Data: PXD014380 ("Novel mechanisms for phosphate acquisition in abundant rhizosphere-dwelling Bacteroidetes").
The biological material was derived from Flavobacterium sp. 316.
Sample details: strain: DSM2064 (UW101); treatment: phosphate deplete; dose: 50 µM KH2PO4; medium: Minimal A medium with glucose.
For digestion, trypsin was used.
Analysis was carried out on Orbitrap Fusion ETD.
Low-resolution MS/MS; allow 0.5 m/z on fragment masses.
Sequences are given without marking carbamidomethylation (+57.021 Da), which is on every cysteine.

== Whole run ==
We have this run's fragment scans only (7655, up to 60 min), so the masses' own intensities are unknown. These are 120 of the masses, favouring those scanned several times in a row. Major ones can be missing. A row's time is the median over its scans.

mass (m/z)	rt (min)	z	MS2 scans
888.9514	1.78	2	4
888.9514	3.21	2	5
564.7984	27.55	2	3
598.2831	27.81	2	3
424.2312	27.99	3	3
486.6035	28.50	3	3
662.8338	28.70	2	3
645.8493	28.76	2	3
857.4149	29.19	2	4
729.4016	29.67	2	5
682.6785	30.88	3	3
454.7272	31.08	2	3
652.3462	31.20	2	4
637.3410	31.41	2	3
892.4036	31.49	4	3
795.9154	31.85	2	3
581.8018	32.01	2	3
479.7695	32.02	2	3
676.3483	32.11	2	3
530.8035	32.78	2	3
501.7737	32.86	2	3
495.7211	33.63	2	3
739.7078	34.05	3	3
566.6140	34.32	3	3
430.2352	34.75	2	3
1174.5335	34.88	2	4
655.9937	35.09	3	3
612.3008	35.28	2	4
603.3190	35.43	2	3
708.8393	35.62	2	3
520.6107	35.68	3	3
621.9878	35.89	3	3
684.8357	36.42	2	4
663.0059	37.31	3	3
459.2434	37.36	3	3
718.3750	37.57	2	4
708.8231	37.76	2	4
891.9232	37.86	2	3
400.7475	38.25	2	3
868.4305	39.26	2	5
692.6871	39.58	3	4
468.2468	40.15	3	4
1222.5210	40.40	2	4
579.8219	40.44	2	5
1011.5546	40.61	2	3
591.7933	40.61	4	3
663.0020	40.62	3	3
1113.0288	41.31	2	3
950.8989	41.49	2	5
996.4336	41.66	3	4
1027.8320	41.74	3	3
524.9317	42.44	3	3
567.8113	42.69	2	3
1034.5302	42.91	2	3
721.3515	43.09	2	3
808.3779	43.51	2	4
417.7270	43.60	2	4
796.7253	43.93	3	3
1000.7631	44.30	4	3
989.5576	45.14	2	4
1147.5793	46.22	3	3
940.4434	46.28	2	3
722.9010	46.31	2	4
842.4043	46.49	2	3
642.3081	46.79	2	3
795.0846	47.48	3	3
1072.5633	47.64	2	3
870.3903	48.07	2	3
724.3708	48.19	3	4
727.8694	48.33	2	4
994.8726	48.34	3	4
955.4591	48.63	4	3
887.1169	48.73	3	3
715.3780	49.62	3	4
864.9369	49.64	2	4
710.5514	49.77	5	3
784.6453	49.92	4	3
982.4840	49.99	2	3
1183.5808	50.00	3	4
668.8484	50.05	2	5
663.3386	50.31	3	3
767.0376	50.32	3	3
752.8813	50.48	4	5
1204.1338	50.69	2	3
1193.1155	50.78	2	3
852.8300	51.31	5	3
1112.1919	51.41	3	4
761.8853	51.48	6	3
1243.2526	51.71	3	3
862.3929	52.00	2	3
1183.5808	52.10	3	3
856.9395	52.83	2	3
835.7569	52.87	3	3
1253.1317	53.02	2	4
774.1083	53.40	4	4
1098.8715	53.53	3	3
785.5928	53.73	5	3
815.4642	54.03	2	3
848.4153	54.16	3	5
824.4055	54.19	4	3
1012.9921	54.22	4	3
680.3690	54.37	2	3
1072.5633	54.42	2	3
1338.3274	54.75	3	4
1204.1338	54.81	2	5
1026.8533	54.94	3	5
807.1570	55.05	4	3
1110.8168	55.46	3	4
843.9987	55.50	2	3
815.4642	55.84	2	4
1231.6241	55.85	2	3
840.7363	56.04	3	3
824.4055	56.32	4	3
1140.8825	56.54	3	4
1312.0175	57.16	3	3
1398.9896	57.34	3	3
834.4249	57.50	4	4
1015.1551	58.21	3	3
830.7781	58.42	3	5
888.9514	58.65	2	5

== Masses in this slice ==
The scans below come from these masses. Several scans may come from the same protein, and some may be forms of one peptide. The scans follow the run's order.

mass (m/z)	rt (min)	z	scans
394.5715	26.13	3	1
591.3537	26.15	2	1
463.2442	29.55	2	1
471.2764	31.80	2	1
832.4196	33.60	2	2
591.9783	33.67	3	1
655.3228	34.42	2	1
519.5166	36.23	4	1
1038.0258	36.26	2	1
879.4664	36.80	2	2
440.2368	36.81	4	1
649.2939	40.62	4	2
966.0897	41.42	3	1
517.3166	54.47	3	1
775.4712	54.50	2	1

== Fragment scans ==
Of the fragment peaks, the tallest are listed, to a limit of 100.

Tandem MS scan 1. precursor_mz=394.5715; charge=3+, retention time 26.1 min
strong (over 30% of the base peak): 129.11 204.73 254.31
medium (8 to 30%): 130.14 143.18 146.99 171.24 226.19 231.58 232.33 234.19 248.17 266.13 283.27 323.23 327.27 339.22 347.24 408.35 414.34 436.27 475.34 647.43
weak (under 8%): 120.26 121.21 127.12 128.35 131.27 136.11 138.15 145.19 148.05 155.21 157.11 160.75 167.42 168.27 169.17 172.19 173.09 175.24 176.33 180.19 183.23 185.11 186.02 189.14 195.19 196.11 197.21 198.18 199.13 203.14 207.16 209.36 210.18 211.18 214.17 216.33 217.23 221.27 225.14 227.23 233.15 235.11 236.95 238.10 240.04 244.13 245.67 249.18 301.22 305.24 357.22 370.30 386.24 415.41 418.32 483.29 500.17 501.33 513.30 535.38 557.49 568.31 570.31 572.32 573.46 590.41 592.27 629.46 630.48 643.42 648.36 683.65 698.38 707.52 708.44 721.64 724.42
Peaks accounted for: y(1) +K (146.99); y(2) +S (234.19); y(3) +I (347.24); y(4) +K (475.34); y(5) +D (590.41); y(6) +G (647.43); b(2) +HK (266.13); b(3) +G (323.23); b(4) +L (436.27); b(5) +V (535.38); b(6) +G (592.27); y(1)-18 (129.11); b(2)-18 (248.17); y(6) 13C (648.36)
Top hit: HKGLVGDKISK
Confidence in the match: 0.99
Source protein: Uncharacterized protein (NU08_0767, A0A444W259, Flavobacterium anhuiense)

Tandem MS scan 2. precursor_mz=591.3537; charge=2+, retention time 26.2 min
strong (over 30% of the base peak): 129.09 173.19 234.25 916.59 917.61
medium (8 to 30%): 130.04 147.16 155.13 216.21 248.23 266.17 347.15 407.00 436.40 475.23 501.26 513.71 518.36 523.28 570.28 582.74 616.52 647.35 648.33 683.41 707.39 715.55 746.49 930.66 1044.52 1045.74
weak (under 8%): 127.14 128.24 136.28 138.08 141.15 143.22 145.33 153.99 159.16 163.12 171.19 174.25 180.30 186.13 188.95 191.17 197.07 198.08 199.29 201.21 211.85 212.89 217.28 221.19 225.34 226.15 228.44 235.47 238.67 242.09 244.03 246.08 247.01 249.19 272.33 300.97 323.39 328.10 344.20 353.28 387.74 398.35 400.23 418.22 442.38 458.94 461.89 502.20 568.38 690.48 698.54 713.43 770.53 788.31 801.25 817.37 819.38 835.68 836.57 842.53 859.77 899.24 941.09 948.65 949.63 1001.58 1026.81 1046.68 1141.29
The same neutral mass as scan 1, at another charge and at about the same time. Recurring here: that scan's b(2), b(4), y(1), y(2), y(3), y(4) and y(6).
Peaks accounted for: y(1) +K (147.16); y(2) +S (234.25); y(3) +I (347.15); y(4) +K (475.23); y(6) +GD (647.35); y(7) +V (746.49); y(9) +GL (916.59); b(2) +HK (266.17); b(4) +GL (436.40); b(7) +VGD (707.39); b(9) +KI (948.65); y(1)-18 (129.09); y(2)-18 (216.21); y(8)-17 (842.53); b(2)-18 (248.23); b(5)-17 (518.36); b(7)-17 (690.48); b(9)-18 (930.66); y(9) 13C (917.61); b(9) 13C (949.63)
Top hit: HKGLVGDKISK
Confidence in the match: 0.99
Source protein: Uncharacterized protein (NU08_0767, A0A444W259, Flavobacterium anhuiense)

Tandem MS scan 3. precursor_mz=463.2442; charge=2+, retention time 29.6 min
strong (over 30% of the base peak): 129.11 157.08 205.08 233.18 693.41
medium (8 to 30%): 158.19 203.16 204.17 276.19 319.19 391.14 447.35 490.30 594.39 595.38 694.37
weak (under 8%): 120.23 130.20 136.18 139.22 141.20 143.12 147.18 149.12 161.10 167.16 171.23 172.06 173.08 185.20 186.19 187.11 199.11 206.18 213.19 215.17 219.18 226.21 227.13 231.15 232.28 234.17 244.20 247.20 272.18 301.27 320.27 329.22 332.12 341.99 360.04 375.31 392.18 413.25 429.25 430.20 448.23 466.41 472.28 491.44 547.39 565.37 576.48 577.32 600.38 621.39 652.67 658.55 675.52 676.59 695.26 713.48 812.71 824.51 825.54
Peaks accounted for: y(1) +K (147.18); y(2) +G (204.17); y(3) +D (319.19); y(4) +K (447.35); y(5) +F (594.39); y(6) +V (693.41); y(7) +M (824.51); b(2) +TM (233.18); b(3) +V (332.12); y(1)-18 (129.11); y(2)-17 (187.11); y(3)-18 (301.27); y(4)-18 (429.25); y(6)-18 (675.52); a(2) (205.08); F immonium (120.23); y(4) 13C (448.23); y(5) 13C (595.38); y(6) 13C (694.37); y(7) 13C (825.54)
Top hit: TMVFKDGK
Confidence in the match: 0.99
Source protein: Uncharacterized protein (NU08_0767, A0A444W259, Flavobacterium anhuiense)

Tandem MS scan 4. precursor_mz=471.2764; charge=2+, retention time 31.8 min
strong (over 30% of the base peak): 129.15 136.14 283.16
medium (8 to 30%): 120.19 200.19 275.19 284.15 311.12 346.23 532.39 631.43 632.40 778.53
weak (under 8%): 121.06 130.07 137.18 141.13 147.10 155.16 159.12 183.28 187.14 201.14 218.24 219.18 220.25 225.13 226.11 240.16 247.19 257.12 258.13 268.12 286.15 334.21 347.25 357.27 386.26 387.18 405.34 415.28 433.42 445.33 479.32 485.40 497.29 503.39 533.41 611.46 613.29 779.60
Peaks accounted for: y(1) +K (147.10); y(2) +K (275.19); y(3) +A (346.23); y(4) +V (445.33); y(5) +S (532.39); y(6) +V (631.43); y(7) +F (778.53); b(2) +YF (311.12); b(4) +VS (497.29); y(1)-18 (129.15); y(2)-18 (257.12); a(2) (283.16); F immonium (120.19); y(5) 13C (533.41); y(6) 13C (632.40); y(7) 13C (779.60)
Top hit: YFVSVAKK
Confidence in the match: 0.99
Source protein: Uncharacterized protein (NU08_0039, A0A444W4F6, Flavobacterium anhuiense)

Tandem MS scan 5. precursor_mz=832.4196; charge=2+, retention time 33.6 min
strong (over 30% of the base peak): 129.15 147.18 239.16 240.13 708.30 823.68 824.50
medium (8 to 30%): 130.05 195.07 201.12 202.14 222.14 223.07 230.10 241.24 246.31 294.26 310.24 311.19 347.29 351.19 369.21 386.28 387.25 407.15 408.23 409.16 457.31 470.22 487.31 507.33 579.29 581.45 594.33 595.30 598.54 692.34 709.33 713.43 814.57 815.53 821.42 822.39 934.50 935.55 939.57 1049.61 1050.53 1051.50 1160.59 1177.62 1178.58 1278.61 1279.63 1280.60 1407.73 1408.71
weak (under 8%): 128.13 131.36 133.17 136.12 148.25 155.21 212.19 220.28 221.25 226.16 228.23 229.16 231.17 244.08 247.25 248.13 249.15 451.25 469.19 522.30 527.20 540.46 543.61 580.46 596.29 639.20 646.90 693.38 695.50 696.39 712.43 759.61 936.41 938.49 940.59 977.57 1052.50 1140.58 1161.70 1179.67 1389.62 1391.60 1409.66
Peaks accounted for: y(1) +K (147.18); y(2) +V (246.31); y(3) +T (347.29); y(4) +C (507.33); y(5) +S (594.33); y(6) +N (708.30); y(7) +L (821.42); y(8) +L (934.50); y(9) +D (1049.61); y(10) +Q (1177.62); y(11) +T (1278.61); y(12) +E (1407.73); b(3) +NK(+14.02)E (386.28); b(4) +T (487.31); y(1)-18 (129.15); y(2)-18 (228.23); y(10)-17 (1160.59); b(2)-18 (239.16); b(2)-17 (240.13); b(3)-17 (369.21); b(4)-17 (470.22); b(6)-18 (712.43); b(6)-17 (713.43); b(8)-18 (938.49); b(8)-17 (939.57); b(10)-17 (1140.58); a(7) (815.53); prec-18^2 (823.68); y(5) 13C (595.30); y(6) 13C (709.33); y(8) 13C (935.55); b(8)-17 13C (940.59); y(9) 13C (1050.53); y(10)-17 13C (1161.70)
Top hit: NK(+14.02)ETQDLLNSCTVK
Confidence in the match: 0.85
Source protein: Chemotaxis protein MotB (motB, A0A1G5FXW6, Flavobacterium anhuiense)

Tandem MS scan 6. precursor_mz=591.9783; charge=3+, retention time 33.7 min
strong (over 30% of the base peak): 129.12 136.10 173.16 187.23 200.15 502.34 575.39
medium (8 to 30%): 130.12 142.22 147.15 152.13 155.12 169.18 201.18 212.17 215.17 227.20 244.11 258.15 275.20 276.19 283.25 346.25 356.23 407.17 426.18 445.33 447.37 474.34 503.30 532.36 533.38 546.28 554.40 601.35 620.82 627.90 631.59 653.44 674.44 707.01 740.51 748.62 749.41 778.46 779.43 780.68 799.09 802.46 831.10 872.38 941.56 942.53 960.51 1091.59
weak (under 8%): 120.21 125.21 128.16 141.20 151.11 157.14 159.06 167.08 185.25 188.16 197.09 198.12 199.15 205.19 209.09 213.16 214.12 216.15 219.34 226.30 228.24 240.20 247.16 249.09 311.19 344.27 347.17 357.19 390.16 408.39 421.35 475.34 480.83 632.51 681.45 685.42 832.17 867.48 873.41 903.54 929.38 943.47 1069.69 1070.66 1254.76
Relative to scan 4, the neutral mass is about 832.37 Da heavier. The peaks in common include that scan's y(1), y(2), y(3), y(4), y(5) and y(7).
Peaks accounted for: y(1) +K (147.15); y(2) +K (275.20); y(3) +A (346.25); y(4) +V (445.33); y(5) +S (532.36); y(7) +FV (778.46); y(8) +Y (941.56); y(9) +K (1069.69); y(11)^2 +GN (620.82); y(13)^2 +GD (707.01); y(14)^2 +M(+15.99) (780.68); y(15)^2 +T (831.10); y(15)^3 (554.40); b(2) +LT (215.17); y(1)-18 (129.12); b(2)-18 (197.09); b(3)-18 (344.27); a(2) (187.23); F immonium (120.21); Y immonium (136.10); y(5) 13C (533.38); y(7) 13C (779.43); y(8) 13C (942.53); y(9) 13C (1070.66)
Top hit: LTM(+15.99)GDGNKYFVSVAKK
Confidence in the match: 0.99
Source protein: Uncharacterized protein (NU08_0039, A0A444W4F6, Flavobacterium anhuiense)

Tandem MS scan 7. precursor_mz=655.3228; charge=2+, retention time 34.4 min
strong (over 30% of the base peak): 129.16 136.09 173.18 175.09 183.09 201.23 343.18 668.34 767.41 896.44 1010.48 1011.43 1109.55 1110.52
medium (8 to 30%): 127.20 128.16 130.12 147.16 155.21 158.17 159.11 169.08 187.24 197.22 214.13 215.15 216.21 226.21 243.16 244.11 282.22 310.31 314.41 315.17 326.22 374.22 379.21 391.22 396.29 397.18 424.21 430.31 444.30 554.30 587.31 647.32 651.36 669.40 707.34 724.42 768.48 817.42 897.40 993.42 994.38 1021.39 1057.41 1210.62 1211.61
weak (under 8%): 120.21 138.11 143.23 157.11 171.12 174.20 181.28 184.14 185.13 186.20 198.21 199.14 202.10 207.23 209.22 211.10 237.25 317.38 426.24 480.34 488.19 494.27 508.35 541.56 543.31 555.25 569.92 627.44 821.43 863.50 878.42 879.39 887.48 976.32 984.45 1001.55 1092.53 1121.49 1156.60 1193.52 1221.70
Peaks accounted for: none
Top hit: no reliable match

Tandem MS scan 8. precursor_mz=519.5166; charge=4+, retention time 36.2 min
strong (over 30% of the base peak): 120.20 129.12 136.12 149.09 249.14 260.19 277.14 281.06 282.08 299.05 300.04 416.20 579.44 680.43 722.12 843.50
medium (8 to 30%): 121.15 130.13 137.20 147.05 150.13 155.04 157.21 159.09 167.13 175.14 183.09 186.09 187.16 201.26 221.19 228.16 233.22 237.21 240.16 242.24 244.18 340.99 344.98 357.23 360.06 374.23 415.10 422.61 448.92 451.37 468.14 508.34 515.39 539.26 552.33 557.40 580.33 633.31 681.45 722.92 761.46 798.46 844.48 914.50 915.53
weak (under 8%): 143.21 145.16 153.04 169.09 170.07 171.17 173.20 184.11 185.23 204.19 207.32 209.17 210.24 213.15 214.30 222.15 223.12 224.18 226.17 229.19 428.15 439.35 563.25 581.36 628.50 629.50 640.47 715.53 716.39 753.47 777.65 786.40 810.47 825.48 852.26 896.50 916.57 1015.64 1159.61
Peaks accounted for: y(1) +K (147.05); y(3) +IR (416.20); y(4) +Y (579.44); y(5) +T (680.43); y(6) +Y (843.50); y(7) +A (914.50); y(8) +T (1015.64); y(8)^2 (508.34); y(10) +GS (1159.61); y(13)^2 +PGE (722.12); y(14)^2 +E (786.40); b(2) +FE (277.14); b(5) +VKE (633.31); y(1)-18 (129.12); y(6)-18 (825.48); y(7)-18 (896.50); a(2) (249.14); F immonium (120.20); Y immonium (136.12); y(5) 13C (681.45); y(6) 13C (844.48); y(7) 13C (915.53)
Top hit: FEVKEPGEGSTAYTYIRK
Confidence in the match: 0.99
Source protein: Uncharacterized protein (NU08_0039, A0A444W4F6, Flavobacterium anhuiense)

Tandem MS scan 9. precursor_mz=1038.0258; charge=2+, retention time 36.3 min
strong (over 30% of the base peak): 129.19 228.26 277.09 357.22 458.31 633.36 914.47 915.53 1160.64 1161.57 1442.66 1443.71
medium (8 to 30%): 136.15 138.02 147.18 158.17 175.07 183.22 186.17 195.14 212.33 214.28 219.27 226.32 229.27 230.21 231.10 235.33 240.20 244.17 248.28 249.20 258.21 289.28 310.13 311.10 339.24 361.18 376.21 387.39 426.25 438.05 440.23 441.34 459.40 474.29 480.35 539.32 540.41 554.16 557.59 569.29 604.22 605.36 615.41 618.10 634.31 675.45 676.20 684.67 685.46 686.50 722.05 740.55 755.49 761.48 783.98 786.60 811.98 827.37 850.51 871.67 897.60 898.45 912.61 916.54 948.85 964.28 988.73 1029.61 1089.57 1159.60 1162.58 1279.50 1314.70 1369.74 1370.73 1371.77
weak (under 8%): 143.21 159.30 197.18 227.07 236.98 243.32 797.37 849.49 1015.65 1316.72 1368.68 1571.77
The same neutral mass as scan 8, at another charge and at about the same time. Shared peaks include that scan's b(2), b(5), y(1), y(7), y(8), y(10), y(13)^2 and y(14)^2.
Peaks accounted for: y(1) +K (147.18); y(7) (914.47); y(8) +T (1015.65); y(10) +GS (1159.60); y(13) +PGE (1442.66); y(13)^2 (722.05); y(14) +E (1571.77); y(14)^2 (786.60); y(15)^2 +K (850.51); b(2) +FE (277.09); b(3) +V (376.21); b(5) +KE (633.36); y(1)-18 (129.19); a(2) (249.20); Y immonium (136.15); b(5) 13C (634.31); y(13) 13C (1443.71)
Top hit: FEVKEPGEGSTAYTYIRK
Confidence in the match: 0.99
Source protein: Uncharacterized protein (NU08_0039, A0A444W4F6, Flavobacterium anhuiense)

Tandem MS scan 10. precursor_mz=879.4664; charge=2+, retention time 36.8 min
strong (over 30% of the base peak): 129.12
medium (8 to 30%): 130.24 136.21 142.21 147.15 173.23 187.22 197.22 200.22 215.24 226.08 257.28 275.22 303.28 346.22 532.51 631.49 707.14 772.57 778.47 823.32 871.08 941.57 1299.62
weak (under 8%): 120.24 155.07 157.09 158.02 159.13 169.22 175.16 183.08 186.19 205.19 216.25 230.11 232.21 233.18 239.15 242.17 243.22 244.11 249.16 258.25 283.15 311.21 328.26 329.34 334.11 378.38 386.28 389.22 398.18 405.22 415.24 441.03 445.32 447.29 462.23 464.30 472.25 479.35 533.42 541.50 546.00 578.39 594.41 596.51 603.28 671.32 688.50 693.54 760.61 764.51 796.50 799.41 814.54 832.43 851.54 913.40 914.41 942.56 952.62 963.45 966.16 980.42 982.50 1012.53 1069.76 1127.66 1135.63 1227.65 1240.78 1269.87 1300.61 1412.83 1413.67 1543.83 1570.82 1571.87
Relative to scan 6, the neutral mass is about 15.99 Da lighter. Recurring here: that scan's b(2), y(1), y(2), y(4), y(5), y(7), y(8) and y(9). Moved by the same mass, divided by the ion's charge: scan 6's y(14)^2 to 772.57, y(15)^2 to 823.32.
Peaks accounted for: y(1) +K (147.15); y(2) +K (275.22); y(4) +VA (445.32); y(5) +S (532.51); y(6) +V (631.49); y(7) +F (778.47); y(8) +Y (941.57); y(9) +K (1069.76); y(11) +GN (1240.78); y(14) +MGD (1543.83); y(14)^2 (772.57); y(15)^2 +T (823.32); b(2) +LT (215.24); b(9) (980.42); b(10) +F (1127.66); y(1)-18 (129.12); y(2)-18 (257.28); y(3)-17 (329.34); b(2)-18 (197.22); b(7)-18 (671.32); b(8)-18 (799.41); b(9)-17 (963.45); a(2) (187.22); b(3) or y(3) (346.22); y(13)^2 or b(13)^2 (707.14); F immonium (120.24); Y immonium (136.21); y(5) 13C (533.42); y(8) 13C (942.56)
Top hit: LTMGDGNKYFVSVAKK
Confidence in the match: 0.99
Source protein: Uncharacterized protein (NU08_0039, A0A444W4F6, Flavobacterium anhuiense)

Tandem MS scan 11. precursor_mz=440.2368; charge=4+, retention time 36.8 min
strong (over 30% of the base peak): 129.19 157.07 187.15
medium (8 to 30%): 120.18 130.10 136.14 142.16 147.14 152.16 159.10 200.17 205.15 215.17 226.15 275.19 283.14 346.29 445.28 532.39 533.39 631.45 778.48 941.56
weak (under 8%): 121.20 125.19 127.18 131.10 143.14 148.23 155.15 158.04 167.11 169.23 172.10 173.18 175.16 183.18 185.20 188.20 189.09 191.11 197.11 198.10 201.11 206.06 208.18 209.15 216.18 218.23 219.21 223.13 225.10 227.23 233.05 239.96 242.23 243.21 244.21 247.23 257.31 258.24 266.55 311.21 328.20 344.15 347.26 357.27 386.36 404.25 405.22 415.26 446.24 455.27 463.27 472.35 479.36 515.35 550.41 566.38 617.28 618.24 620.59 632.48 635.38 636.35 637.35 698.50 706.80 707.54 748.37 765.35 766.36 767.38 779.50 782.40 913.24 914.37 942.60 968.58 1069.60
The same neutral mass as scan 10, at another charge and at about the same time. Shared peaks include scan 10's y(1), y(2), y(4), y(5), y(6), y(7), y(8) and y(9).
Peaks accounted for: y(1) +K (147.14); y(2) +K (275.19); y(3) +A (346.29); y(4) +V (445.28); y(5) +S (532.39); y(6) +V (631.45); y(7) +F (778.48); y(8) +Y (941.56); y(9) +K (1069.60); b(2) +LT (215.17); y(1)-18 (129.19); b(2)-18 (197.11); a(2) (187.15); F immonium (120.18); Y immonium (136.14); y(4) 13C (446.24); y(5) 13C (533.39); y(6) 13C (632.48); y(7) 13C (779.50); y(8) 13C (942.60)
Top hit: LTMGDGNKYFVSVAKK
Confidence in the match: 0.99
Source protein: Uncharacterized protein (NU08_0039, A0A444W4F6, Flavobacterium anhuiense)

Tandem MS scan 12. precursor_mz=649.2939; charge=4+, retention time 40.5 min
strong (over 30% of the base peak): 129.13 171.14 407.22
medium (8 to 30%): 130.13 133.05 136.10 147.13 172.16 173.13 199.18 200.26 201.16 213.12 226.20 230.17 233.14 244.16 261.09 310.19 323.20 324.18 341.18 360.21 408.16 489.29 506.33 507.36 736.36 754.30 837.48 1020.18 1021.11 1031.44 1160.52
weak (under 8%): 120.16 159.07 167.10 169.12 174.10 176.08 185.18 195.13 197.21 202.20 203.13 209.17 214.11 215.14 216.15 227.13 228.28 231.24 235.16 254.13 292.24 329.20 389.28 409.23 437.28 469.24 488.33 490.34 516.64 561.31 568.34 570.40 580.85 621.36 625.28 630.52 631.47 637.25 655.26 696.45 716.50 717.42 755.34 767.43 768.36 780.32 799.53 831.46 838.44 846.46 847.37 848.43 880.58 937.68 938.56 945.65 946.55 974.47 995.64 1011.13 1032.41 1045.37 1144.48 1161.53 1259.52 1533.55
Peaks accounted for: y(1) +K (147.13); y(2) +Y (310.19); y(3) +P (407.22); y(4) +V (506.33); y(5) +N(+0.98) (621.36); y(6) +D (736.36); y(7) +T (837.48); y(8) +H (974.47); y(9) +G (1031.44); y(10) +E (1160.52); y(11) +V (1259.52); y(11)^2 (630.52); y(17)^2 (1020.18); b(2) +VV (199.18); y(1)-18 (129.13); y(3)-18 (389.28); y(4)-17 (489.29); a(2) (171.14); F immonium (120.16); Y immonium (136.10); y(3) 13C (408.16); y(7) 13C (838.44); y(9) 13C (1032.41); y(10) 13C (1161.53)
Top hit: VVNDKPDFECMVEGHTDN(+0.98)VPYK
Confidence in the match: 0.95
Source protein: Chemotaxis protein MotB (motB, A0A1G5FXW6, Flavobacterium anhuiense)

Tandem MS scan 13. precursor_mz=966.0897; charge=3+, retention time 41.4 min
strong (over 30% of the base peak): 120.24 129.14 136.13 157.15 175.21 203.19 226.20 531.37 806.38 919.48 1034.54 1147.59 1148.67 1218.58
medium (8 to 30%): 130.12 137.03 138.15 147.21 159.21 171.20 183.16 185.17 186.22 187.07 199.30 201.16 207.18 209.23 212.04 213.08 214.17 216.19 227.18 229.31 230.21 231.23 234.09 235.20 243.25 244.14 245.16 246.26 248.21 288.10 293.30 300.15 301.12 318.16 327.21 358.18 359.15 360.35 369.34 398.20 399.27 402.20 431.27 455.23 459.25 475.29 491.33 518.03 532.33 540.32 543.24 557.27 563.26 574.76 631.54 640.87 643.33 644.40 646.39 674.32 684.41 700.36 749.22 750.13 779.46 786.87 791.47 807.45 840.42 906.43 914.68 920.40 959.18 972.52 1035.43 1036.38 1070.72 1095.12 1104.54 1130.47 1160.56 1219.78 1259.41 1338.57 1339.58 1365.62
Peaks accounted for: y(1) +K (147.21); y(2) +V (246.26); y(3) +R (402.20); y(4) +E (531.37); y(5) +D (646.39); y(6) +C (806.38); y(7) +L (919.48); y(8) +D (1034.54); y(9) +I (1147.59); y(10) +A (1218.58); y(11) +F (1365.62); b(2) +DK (244.14); b(3) +N (358.18); b(4) +T (459.25); b(4)^2 (230.21); b(9) (1130.47); b(10) +E (1259.41); y(1)-18 (129.14); b(2)-18 (226.20); b(5)-17 (543.24); a(2) (216.19); a(4) (431.27); F immonium (120.24); Y immonium (136.13); y(4) 13C (532.33); y(6) 13C (807.45); y(7) 13C (920.40); y(8) 13C (1035.43)
Top hit: DKNTTCSCYESANFAIDLCDERVK
Confidence in the match: 0.99
Source protein: Uncharacterized protein (NU08_0039, A0A444W4F6, Flavobacterium anhuiense)

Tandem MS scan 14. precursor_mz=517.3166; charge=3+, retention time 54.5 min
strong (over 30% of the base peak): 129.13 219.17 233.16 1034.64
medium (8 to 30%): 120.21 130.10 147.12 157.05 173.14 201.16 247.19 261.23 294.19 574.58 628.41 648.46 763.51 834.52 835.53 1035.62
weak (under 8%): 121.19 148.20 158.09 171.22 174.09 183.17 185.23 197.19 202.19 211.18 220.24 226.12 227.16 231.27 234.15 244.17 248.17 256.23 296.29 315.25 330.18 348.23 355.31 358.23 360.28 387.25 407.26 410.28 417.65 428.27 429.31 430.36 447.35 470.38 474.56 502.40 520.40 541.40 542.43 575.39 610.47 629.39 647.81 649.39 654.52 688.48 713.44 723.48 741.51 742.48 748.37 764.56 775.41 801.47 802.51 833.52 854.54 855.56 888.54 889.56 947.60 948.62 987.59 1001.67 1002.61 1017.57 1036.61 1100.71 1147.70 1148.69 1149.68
Peaks accounted for: y(1) +K (147.12); y(2) +F (294.19); y(3) +L (407.26); y(4) +L (520.40); y(5) +K (648.46); y(6) +D (763.51); y(7) +A (834.52); y(8) +I (947.60); y(8)^2 (474.56); y(9) +S (1034.64); y(10) +I (1147.70); y(10)^2 (574.58); y(11)^2 +F (647.81); b(2) +GV (157.05); b(3) +V (256.23); y(4)-18 (502.40); a(2) or y(1)-18 (129.13); F immonium (120.21); y(5) 13C (649.39); y(6) 13C (764.56); y(7) 13C (835.53); y(8) 13C (948.62); y(9) 13C (1035.62); y(10) 13C (1148.69)
Top hit: GVVFISIADKLLFK
Confidence in the match: 0.99
Source protein: Chemotaxis protein MotB (motB, A0A1G5FXW6, Flavobacterium anhuiense)

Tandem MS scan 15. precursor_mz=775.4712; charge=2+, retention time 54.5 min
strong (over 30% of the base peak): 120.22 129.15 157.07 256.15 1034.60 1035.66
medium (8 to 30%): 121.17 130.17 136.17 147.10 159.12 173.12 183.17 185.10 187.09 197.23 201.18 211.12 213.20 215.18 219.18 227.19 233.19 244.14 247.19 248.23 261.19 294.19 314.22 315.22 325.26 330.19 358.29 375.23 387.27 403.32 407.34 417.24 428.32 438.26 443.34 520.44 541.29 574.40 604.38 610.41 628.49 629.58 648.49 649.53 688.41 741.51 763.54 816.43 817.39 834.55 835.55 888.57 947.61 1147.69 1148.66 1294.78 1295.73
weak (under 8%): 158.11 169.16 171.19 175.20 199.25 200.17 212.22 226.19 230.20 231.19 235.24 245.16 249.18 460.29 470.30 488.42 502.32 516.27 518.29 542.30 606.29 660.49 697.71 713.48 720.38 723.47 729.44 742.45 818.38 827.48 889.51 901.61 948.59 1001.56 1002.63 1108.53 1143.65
Same neutral mass as scan 14, at another charge and at about the same time. Shared peaks include scan 14's y(4), y(5), y(6), y(7), y(8), y(9), y(10) and y(10)^2.
Peaks accounted for: y(1) +K (147.10); y(2) +F (294.19); y(3) +L (407.34); y(4) +L (520.44); y(5) +K (648.49); y(6) +D (763.54); y(7) +A (834.55); y(8) +I (947.61); y(9) +S (1034.60); y(10) +I (1147.69); y(10)^2 (574.40); y(11) +F (1294.78); b(2) +GV (157.07); b(3) +V (256.15); b(4) +F (403.32); b(5) +I (516.27); b(11) (1143.65); y(4)-18 (502.32); a(2) (129.15); a(4) (375.23); a(5) (488.42); a(10) (1002.63); a(7) or y(12)-18^2 (688.41); F immonium (120.22); y(5) 13C (649.53); y(7) 13C (835.55); y(8) 13C (948.59); y(9) 13C (1035.66); y(10) 13C (1148.66)
Top hit: GVVFISIADKLLFK
Confidence in the match: 0.99
Source protein: Chemotaxis protein MotB (motB, A0A1G5FXW6, Flavobacterium anhuiense)

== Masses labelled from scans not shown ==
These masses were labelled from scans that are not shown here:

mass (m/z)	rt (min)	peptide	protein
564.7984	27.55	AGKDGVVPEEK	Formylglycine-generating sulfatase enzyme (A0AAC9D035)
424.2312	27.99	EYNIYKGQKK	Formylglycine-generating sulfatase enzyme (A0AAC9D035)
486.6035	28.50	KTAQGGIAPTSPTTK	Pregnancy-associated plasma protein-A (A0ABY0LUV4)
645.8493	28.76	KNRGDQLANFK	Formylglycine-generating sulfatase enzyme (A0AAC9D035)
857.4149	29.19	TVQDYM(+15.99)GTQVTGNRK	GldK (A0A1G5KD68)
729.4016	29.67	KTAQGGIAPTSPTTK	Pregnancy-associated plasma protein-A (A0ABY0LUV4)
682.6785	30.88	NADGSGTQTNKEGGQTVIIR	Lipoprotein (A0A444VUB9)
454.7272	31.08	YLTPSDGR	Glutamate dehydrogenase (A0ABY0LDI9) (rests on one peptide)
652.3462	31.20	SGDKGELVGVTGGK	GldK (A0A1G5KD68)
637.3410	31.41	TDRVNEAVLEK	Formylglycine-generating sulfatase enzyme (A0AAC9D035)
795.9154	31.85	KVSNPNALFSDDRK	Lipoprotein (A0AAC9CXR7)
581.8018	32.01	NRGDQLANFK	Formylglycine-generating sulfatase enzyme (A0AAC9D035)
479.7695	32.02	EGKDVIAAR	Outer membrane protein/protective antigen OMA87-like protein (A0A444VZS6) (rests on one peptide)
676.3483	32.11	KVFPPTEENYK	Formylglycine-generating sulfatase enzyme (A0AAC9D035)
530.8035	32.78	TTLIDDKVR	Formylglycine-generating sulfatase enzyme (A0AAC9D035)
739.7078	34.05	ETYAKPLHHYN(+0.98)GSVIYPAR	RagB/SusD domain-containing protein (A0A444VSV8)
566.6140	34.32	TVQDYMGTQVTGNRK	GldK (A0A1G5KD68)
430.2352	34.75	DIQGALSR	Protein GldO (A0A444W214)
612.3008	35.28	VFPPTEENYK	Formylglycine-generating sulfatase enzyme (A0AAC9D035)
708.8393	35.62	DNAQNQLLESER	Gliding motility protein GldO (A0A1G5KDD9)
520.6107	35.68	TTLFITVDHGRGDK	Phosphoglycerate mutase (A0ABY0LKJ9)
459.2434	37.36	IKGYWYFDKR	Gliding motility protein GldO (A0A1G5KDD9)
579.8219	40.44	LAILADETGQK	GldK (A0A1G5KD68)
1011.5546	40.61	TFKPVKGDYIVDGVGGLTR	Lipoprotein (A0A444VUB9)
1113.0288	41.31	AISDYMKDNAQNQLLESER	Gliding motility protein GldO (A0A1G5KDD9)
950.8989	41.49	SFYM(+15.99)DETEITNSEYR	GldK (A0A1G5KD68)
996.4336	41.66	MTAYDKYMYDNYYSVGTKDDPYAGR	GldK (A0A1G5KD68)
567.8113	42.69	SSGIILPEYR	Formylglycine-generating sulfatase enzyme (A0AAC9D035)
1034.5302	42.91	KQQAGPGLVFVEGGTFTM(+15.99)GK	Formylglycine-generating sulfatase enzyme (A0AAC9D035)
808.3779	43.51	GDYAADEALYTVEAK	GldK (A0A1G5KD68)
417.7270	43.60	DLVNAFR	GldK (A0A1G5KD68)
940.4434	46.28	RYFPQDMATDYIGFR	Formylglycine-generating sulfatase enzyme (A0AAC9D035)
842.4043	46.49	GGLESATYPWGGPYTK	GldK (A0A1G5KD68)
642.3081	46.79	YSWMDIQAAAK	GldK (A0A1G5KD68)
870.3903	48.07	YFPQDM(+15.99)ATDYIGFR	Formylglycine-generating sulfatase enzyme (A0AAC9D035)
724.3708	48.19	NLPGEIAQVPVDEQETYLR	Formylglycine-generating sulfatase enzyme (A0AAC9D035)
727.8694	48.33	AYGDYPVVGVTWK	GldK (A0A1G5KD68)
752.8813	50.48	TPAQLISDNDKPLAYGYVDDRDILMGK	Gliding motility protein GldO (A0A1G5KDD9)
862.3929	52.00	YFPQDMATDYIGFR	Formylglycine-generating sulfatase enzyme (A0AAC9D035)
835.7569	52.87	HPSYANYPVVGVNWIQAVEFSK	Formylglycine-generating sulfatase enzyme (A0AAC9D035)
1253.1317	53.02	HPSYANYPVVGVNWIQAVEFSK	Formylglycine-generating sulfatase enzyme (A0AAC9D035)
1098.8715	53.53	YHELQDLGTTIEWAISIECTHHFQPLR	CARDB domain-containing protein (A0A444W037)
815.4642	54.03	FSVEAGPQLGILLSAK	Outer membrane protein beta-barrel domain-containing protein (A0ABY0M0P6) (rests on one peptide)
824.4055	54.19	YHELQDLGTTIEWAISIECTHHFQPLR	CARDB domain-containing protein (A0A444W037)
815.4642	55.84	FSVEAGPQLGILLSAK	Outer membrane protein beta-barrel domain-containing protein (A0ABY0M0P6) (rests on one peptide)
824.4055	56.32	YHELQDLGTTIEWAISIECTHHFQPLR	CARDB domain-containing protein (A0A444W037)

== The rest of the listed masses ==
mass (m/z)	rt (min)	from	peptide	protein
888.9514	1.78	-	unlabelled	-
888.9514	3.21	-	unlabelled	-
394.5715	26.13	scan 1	HKGLVGDKISK	Uncharacterized protein (A0A444W259)
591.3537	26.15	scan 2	HKGLVGDKISK	Uncharacterized protein (A0A444W259)
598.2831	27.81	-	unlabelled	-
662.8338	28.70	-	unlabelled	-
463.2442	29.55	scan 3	TMVFKDGK	Uncharacterized protein (A0A444W259)
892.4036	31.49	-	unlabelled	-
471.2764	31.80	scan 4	YFVSVAKK	Uncharacterized protein (A0A444W4F6)
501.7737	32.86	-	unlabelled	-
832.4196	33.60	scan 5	NK(+14.02)ETQDLLNSCTVK	motB
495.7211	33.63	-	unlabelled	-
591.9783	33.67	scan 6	LTM(+15.99)GDGNKYFVSVAKK	Uncharacterized protein (A0A444W4F6)
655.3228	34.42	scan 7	unlabelled	-
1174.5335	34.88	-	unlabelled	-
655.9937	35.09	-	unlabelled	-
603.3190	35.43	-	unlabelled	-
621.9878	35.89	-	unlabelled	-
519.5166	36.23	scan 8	FEVKEPGEGSTAYTYIRK	Uncharacterized protein (A0A444W4F6)
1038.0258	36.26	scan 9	FEVKEPGEGSTAYTYIRK	Uncharacterized protein (A0A444W4F6)
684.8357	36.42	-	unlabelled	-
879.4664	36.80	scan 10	LTMGDGNKYFVSVAKK	Uncharacterized protein (A0A444W4F6)
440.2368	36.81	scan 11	LTMGDGNKYFVSVAKK	Uncharacterized protein (A0A444W4F6)
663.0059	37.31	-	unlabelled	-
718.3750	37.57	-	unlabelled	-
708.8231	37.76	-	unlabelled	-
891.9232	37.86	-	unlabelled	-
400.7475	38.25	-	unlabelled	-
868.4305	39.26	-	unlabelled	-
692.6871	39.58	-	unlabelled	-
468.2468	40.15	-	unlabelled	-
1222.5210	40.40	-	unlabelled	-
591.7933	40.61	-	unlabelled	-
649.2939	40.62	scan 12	VVNDKPDFECMVEGHTDN(+0.98)VPYK	motB
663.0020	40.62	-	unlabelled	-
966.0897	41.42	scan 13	DKNTTCSCYESANFAIDLCDERVK	Uncharacterized protein (A0A444W4F6)
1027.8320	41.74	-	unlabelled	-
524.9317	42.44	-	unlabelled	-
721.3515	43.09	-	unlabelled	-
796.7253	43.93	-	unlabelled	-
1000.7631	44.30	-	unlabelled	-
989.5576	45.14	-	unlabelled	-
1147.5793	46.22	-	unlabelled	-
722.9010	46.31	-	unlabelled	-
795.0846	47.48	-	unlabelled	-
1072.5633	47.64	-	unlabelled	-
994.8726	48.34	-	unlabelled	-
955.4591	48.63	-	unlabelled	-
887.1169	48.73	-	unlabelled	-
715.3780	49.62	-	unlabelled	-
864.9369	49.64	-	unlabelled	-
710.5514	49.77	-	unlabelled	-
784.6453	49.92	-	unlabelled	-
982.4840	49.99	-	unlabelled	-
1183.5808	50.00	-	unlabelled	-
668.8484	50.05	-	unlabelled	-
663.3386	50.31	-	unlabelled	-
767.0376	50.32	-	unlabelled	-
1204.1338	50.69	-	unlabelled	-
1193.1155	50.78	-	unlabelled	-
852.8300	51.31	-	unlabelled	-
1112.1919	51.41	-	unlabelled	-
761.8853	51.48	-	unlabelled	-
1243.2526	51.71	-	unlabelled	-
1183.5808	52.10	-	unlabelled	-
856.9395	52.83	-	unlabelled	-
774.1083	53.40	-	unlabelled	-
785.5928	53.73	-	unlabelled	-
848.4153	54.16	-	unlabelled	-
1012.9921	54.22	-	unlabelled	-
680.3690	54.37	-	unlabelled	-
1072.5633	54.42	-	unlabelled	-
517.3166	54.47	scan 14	GVVFISIADKLLFK	motB
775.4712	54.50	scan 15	GVVFISIADKLLFK	motB
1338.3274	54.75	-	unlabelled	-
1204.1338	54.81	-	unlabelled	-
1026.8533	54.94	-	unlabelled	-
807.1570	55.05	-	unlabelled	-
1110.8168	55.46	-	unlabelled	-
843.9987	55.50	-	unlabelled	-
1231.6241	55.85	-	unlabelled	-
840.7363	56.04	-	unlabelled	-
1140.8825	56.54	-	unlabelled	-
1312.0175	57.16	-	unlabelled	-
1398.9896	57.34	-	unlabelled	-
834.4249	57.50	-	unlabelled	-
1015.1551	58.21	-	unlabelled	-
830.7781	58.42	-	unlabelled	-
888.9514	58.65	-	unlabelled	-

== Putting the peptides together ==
- Scans 1, 2 and 3: 2 peptides of Uncharacterized protein (NU08_0767, A0A444W259, Flavobacterium anhuiense). These scans cover residues 47-54 and 182-192 of its 285 residues.
- Scans 4, 6, 8, 9, 10, 11 and 13: 4 peptides of Uncharacterized protein (NU08_0039, A0A444W4F6, Flavobacterium anhuiense). These scans cover residues 61-78 and 135-174 of its 174 residues.
- Scans 5, 12, 14 and 15: 3 peptides of Chemotaxis protein MotB (motB, A0A1G5FXW6, Flavobacterium anhuiense). These scans cover residues 30-43, 139-152 and 172-193 of its 277 residues.